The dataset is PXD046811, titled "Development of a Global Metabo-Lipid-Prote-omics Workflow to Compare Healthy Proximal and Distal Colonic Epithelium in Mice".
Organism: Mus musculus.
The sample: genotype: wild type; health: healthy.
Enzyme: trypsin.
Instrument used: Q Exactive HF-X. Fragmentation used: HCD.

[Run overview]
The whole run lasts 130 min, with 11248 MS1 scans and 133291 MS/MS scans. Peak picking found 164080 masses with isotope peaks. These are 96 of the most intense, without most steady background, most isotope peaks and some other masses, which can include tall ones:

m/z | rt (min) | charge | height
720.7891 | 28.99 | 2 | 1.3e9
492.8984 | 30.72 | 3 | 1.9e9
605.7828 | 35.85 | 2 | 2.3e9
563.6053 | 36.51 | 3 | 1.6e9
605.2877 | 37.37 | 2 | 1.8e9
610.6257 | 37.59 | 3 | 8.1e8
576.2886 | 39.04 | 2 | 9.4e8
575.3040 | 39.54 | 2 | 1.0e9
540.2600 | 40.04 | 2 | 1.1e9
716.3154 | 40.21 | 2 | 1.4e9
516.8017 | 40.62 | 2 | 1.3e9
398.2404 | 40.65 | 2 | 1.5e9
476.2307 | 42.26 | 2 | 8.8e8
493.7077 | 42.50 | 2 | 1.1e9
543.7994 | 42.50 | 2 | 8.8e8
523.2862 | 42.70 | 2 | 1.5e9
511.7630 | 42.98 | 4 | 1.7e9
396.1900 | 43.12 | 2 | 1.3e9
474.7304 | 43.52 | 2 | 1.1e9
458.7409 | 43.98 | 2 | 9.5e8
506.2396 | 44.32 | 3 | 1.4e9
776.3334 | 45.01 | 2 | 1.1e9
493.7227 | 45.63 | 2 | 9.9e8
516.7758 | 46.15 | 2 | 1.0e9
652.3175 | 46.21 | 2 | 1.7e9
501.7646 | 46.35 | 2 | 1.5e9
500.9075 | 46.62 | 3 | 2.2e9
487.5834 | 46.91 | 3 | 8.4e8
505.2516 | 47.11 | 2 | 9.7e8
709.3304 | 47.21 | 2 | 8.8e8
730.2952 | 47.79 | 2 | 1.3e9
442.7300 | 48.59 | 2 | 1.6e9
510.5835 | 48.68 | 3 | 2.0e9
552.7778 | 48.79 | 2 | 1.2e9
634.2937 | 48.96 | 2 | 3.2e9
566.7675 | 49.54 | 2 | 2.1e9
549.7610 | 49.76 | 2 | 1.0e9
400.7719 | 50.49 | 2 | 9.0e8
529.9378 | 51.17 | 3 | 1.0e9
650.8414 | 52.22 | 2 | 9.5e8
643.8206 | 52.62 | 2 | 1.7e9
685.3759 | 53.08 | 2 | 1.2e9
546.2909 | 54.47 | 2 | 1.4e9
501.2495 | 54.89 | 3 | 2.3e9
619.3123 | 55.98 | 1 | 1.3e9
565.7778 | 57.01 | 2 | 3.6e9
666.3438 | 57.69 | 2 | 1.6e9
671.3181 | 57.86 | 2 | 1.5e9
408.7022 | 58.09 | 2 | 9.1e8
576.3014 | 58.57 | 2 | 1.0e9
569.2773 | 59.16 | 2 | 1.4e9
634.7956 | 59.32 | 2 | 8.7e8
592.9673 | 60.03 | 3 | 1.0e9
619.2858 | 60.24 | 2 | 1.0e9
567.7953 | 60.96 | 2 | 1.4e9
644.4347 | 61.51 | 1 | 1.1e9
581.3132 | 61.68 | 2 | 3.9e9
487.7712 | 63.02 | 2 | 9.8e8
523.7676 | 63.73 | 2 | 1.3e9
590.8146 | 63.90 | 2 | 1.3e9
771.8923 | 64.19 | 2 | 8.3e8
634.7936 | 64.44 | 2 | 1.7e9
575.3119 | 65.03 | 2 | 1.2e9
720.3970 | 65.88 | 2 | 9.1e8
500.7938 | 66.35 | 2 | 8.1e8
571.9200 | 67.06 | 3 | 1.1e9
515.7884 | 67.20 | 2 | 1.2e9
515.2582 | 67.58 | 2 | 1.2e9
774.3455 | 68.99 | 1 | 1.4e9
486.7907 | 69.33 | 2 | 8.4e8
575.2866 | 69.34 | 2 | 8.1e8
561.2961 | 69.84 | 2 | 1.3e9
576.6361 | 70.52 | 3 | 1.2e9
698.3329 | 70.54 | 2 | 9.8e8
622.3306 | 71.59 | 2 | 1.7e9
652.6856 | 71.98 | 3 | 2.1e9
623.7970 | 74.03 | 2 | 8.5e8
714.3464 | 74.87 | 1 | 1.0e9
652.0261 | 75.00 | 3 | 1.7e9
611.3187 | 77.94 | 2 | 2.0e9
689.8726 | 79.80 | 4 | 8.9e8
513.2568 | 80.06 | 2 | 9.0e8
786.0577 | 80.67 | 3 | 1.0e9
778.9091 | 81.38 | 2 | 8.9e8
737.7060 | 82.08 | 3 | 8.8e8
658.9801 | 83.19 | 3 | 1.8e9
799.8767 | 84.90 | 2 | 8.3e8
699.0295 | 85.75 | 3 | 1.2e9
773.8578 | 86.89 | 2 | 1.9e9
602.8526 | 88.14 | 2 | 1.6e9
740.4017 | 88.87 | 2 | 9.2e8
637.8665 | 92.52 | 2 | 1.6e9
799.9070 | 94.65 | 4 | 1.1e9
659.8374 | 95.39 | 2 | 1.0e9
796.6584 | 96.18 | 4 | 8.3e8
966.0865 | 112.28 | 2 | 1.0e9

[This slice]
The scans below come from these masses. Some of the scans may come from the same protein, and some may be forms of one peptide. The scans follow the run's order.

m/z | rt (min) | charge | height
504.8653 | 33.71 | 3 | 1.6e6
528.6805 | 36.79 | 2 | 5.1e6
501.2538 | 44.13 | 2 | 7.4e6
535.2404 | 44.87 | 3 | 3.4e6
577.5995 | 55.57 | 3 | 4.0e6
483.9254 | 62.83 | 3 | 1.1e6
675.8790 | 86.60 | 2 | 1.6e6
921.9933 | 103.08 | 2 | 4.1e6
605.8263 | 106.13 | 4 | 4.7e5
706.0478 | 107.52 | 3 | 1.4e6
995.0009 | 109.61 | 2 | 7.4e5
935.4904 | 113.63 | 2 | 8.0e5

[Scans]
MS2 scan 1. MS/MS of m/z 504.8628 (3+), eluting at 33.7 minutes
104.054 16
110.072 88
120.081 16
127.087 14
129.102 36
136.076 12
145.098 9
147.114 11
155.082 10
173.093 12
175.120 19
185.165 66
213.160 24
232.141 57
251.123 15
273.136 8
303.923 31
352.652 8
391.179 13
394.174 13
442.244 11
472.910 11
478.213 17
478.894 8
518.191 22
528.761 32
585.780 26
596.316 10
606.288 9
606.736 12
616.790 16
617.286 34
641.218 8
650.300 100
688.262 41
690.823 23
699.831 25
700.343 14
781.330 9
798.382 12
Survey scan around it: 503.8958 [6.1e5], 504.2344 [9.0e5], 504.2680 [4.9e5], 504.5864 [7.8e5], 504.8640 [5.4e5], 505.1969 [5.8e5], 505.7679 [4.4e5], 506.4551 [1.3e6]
Fragment ions: imm M at 104.054; imm H at 110.072; imm Y at 136.076; y1 at 175.120; y2 at 232.141; a2 at 273.136; y4 at 478.213; b8(2+) at 518.191; y10(2+) at 606.736; b10(2+) at 641.218; y11(2+) at 688.262
Best match: HYRDC(+57.02)MGDMDGR
Match confidence: strong

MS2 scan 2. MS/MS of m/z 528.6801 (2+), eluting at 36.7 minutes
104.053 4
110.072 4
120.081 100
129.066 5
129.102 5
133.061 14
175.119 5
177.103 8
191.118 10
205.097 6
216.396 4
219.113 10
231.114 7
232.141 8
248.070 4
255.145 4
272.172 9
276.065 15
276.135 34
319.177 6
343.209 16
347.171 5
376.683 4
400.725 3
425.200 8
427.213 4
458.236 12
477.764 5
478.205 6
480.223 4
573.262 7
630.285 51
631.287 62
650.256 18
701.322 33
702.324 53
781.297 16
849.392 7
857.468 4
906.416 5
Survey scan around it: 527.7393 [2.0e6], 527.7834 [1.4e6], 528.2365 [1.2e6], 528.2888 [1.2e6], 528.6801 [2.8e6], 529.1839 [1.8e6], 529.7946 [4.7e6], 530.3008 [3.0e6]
Against scan 1, this peptide measures about 456.22 Da lighter. The peaks in common include that scan's y1, y2 and y4.
Fragment ions: imm M at 104.053; y1 at 175.119; y2 at 232.141; a2 at 248.070; b2 at 276.065; y3 at 347.171; y4 at 478.205; y6 at 650.256; y7 at 781.297
Best match: DC(+57.02)MGDMDGR
Match confidence: strong

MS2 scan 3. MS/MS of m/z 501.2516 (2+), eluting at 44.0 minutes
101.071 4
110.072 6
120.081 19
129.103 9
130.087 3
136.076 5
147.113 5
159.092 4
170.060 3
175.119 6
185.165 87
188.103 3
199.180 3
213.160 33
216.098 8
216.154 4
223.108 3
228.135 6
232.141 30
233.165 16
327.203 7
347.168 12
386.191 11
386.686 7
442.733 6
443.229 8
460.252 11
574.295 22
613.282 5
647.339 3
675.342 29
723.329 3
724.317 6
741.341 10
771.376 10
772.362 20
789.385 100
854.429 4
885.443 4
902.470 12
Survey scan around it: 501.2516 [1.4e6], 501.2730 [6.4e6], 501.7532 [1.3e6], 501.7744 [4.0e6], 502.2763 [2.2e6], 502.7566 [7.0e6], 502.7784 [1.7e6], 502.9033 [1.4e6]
Fragment ions: imm Q at 101.071; imm F at 120.081; y1-H2O at 129.103; y1-NH3 at 130.087; imm Y at 136.076; y1 at 147.113; a2 at 233.165; y5 at 613.282; y6-H2O at 723.329; y6-NH3 at 724.317; y6 at 741.341; y7 at 854.429
Best match: FLQSDTYK
Match confidence: strong

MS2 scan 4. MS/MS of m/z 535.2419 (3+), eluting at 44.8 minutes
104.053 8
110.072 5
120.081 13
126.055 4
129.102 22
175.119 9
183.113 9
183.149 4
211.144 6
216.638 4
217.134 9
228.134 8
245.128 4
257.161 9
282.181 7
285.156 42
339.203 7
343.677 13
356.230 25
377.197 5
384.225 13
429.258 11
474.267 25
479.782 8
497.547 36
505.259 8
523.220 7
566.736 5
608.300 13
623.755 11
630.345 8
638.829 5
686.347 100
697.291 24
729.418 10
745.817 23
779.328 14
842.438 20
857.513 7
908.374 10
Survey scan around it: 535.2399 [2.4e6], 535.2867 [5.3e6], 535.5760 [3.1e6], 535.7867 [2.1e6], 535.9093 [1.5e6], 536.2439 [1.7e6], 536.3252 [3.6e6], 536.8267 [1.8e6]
Fragment ions: imm M at 104.053; imm H at 110.072; imm F at 120.081; y1 at 175.119; a2 at 183.149; b2 at 211.144; y3 at 377.197; y14(3+) at 497.547; y5 at 505.259; y10(2+) at 523.220; y11(2+) at 566.736; y12(2+) at 623.755; y13(2+) at 697.291; y14(2+) at 745.817; y8 at 779.328; y9 at 908.374
Best match: IPFNSHEGGC(+57.02)GAAMR
Match confidence: very strong

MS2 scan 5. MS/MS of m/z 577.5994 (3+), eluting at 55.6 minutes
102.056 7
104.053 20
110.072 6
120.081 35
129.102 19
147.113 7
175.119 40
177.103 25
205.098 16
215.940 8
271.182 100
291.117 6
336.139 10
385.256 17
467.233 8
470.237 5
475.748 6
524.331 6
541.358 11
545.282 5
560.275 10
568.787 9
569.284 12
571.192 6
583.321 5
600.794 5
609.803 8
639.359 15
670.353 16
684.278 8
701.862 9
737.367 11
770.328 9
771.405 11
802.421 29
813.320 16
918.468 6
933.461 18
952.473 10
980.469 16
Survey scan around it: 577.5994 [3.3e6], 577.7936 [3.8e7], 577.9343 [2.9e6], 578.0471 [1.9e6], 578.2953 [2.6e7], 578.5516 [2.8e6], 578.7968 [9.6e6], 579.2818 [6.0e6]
Fragment ions: imm E at 102.056; imm H at 110.072; imm F at 120.081; y1-H2O at 129.102; y1 at 147.113; y4 at 470.237; b5 at 571.192; y5 at 583.321; y6 at 670.353; b6 at 684.278; y7 at 771.405; b7 at 813.320; y8 at 918.468
Best match: C(+57.02)HDGTLEFTSIDAHK
Match confidence: very strong

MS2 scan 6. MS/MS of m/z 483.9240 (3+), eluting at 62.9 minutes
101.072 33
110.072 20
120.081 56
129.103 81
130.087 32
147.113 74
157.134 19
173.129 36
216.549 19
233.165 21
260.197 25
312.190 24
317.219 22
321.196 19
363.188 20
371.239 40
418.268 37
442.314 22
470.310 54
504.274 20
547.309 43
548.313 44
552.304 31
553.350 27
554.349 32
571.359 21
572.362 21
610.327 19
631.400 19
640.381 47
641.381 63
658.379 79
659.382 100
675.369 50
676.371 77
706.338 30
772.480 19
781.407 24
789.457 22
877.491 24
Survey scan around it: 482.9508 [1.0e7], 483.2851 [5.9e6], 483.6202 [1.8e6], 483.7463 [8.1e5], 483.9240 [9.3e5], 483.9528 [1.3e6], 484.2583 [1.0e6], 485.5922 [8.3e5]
Fragment ions: imm Q at 101.072; y1-H2O at 129.103; y1-NH3 at 130.087; y1 at 147.113; y2 at 260.197; y8(2+) at 504.274; y4 at 552.304
Best match: KAGEGLDQVYELK
Match confidence: strong
Likely also present: RLTVTSLQETGLK [z=3] - y3 at 317.219; b3 at 371.239; y4 at 418.268; b4 at 470.310; y5 at 547.309; b5 at 571.359; y6 at 675.369

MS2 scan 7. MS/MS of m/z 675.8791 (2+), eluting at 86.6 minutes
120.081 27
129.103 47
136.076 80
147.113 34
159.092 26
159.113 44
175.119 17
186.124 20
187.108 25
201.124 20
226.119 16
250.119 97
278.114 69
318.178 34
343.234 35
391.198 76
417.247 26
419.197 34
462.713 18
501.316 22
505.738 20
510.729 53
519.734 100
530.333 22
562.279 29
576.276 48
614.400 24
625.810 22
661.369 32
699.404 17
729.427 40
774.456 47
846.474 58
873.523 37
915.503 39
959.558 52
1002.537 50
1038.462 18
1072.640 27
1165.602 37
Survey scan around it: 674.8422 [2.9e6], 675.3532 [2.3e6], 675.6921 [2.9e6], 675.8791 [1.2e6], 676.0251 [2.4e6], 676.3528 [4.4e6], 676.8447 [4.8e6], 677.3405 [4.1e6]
Fragment ions: imm F at 120.081; y1-H2O at 129.103; imm Y at 136.076; y1 at 147.113; a2 at 250.119; b2 at 278.114; y3 at 343.234; b3 at 391.198; y6 at 699.404; y7 at 846.474; y8 at 959.558; y9 at 1072.640
Best match: NYIIFVEQPVK with an M+1 precursor
Match confidence: very strong

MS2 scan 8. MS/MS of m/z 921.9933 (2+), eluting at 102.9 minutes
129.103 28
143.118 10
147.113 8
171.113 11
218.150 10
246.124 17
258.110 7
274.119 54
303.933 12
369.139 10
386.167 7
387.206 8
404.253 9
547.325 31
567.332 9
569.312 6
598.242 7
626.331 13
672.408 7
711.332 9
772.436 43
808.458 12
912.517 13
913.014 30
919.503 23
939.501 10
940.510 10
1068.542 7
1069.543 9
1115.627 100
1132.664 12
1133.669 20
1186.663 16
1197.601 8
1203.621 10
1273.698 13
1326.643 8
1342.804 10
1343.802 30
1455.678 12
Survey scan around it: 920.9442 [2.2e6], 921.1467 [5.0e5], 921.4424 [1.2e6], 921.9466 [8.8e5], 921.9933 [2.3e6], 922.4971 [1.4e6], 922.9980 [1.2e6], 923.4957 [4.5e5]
Fragment ions: y1-H2O at 129.103; a2 at 143.118; y1 at 147.113; b2 at 171.113; y5 at 547.325; internal-PVFPQ at 569.312; internal-PQPFGV at 626.331; b8-NH3 at 711.332; y7 at 772.436; y8 at 919.503; y10 at 1115.627; y11 at 1186.663; y12 at 1273.698
Best match: GILDGNSAPVFPQPFGVK
Match confidence: strong
Likely also present: SWIEEQEMGSFLSVAK [z=2] - y2 at 218.150; b2 at 274.119; b3 at 387.206; y4 at 404.253; y8 at 808.458; y9 at 939.501; y10 at 1068.542

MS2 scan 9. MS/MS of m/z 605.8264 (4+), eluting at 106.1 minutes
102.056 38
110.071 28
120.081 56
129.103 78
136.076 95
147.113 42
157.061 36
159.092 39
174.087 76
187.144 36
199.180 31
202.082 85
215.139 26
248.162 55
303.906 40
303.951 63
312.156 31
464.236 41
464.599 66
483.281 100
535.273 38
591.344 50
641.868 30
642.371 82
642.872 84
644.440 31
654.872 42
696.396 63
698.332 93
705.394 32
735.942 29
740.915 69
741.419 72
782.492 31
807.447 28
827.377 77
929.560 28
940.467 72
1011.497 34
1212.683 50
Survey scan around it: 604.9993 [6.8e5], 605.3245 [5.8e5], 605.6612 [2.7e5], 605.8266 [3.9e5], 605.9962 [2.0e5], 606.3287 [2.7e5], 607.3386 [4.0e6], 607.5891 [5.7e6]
Fragment ions: imm E at 102.056; imm F at 120.081; y1-H2O at 129.103; imm Y at 136.076; y1 at 147.113; y2 at 248.162; y4 at 464.236; b10(2+) at 483.281; y5 at 535.273; b13(2+) at 654.872; b14-H2O(2+) at 696.396; y6 at 698.332; b14(2+) at 705.394; b15(2+) at 740.915; b15(2+) iso1 at 741.419; y7 at 827.377; y8 at 940.467; y9 at 1011.497
Best match: RKDGLALGPGPFVTALEYATDTK
Match confidence: strong

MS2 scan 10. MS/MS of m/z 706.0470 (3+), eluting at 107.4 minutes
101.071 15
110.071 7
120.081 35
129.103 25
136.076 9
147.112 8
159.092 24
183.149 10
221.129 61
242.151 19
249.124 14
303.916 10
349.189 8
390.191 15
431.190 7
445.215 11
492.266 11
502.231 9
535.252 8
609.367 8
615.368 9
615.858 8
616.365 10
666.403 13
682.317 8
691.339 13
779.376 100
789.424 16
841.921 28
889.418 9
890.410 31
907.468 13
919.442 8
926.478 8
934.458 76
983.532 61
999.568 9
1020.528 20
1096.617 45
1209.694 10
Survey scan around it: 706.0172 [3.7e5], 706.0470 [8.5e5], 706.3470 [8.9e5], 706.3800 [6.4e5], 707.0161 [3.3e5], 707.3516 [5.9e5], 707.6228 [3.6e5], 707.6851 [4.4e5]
Fragment ions: imm Q at 101.071; imm F at 120.081; y1-H2O at 129.103; imm Y at 136.076; y1 at 147.112; internal-LQ at 242.151; y3 at 349.189; y7(2+) at 390.191; internal-PFAD at 431.190; y8-H2O(2+) at 445.215; b10(2+) at 492.266; internal-PFADA at 502.231; y5 at 535.252; b6 at 609.367; b7 at 666.403; y6 at 682.317; y7 at 779.376; y8-H2O at 889.418; y8-NH3 at 890.410; b10 at 983.532; y9 at 1020.528; b11 at 1096.617; b12 at 1209.694
Best match: KGPNIVGPYGILQPFADAMK
Match confidence: very strong

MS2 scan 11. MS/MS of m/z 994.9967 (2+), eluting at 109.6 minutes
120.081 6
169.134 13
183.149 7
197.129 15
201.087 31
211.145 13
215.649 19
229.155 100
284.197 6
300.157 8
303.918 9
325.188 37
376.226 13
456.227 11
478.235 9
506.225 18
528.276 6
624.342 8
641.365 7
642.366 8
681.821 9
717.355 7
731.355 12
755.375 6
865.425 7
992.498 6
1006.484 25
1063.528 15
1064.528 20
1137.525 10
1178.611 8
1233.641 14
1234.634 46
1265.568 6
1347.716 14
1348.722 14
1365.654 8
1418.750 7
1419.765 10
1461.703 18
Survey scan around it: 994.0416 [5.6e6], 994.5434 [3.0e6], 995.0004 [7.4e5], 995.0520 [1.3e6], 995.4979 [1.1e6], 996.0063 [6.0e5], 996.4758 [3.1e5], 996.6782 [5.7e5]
Fragment ions: imm F at 120.081; b2 at 201.087; y2-H2O at 211.145; y2 at 229.155; b3 at 300.157; internal-PVQ at 325.188; internal-PVQM at 456.227; b6 at 624.342; b7 at 755.375; y11 at 1234.634; y12 at 1365.654
Best match: AEVPVQMPYGFHGTFVPI
Match confidence: strong

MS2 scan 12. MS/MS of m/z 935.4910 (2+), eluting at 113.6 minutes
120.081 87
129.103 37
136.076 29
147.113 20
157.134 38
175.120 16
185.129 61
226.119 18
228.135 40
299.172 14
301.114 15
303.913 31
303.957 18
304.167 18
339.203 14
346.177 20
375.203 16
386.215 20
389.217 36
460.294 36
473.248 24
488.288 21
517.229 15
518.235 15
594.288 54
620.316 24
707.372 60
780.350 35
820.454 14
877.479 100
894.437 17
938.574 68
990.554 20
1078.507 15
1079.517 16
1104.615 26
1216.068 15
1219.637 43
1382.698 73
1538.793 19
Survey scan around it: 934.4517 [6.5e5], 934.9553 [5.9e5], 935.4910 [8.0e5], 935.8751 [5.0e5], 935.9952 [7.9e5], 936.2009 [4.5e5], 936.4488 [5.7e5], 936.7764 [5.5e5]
Fragment ions: imm F at 120.081; y1-H2O at 129.103; imm Y at 136.076; y1 at 147.113; a2 at 157.134; b2 at 185.129; internal-NI at 228.135; internal-FGV at 304.167; b4 at 389.217; a5 at 460.294; b5 at 488.288; y5 at 594.288; y6 at 707.372; y7 at 820.454; y8 at 877.479; y9 at 990.554; y10 at 1104.615; y11 at 1219.637; y12 at 1382.698; y14 at 1538.793
Best match: ALFGVYDNIGILGNFEK
Match confidence: very strong

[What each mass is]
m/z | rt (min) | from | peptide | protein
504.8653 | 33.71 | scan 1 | HYRDC(+57.02)MGDMDGR | Adprh
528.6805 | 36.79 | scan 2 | DC(+57.02)MGDMDGR | Adprh
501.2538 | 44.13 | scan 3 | FLQSDTYK | Bco2
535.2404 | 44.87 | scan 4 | IPFNSHEGGC(+57.02)GAAMR | Adprh
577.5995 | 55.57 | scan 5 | C(+57.02)HDGTLEFTSIDAHK | Vrk1
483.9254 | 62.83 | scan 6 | KAGEGLDQVYELK | Bco2
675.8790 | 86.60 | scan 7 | NYIIFVEQPVK with an M+1 precursor | Bco2
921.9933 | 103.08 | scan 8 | GILDGNSAPVFPQPFGVK | Adprh
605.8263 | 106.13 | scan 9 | RKDGLALGPGPFVTALEYATDTK | Hdhd2
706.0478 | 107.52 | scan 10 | KGPNIVGPYGILQPFADAMK | Mtnd1
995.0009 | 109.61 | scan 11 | AEVPVQMPYGFHGTFVPI | Bco2
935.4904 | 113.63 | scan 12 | ALFGVYDNIGILGNFEK | Mrpl51

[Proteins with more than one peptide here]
- Scans 1, 2, 4 and 8: 4 peptides of ADP-ribosylhydrolase ARH1 (Adprh, P54923). These scans cover residues 91-102, 125-139 and 240-257 of its 362 residues.
- Scans 3, 6, 7 and 11: 4 peptides of Carotenoid-cleaving dioxygenase, mitochondrial (Bco2, Q99NF1). These scans cover residues 82-89, 246-256, 344-356 and 515-532 of its 532 residues.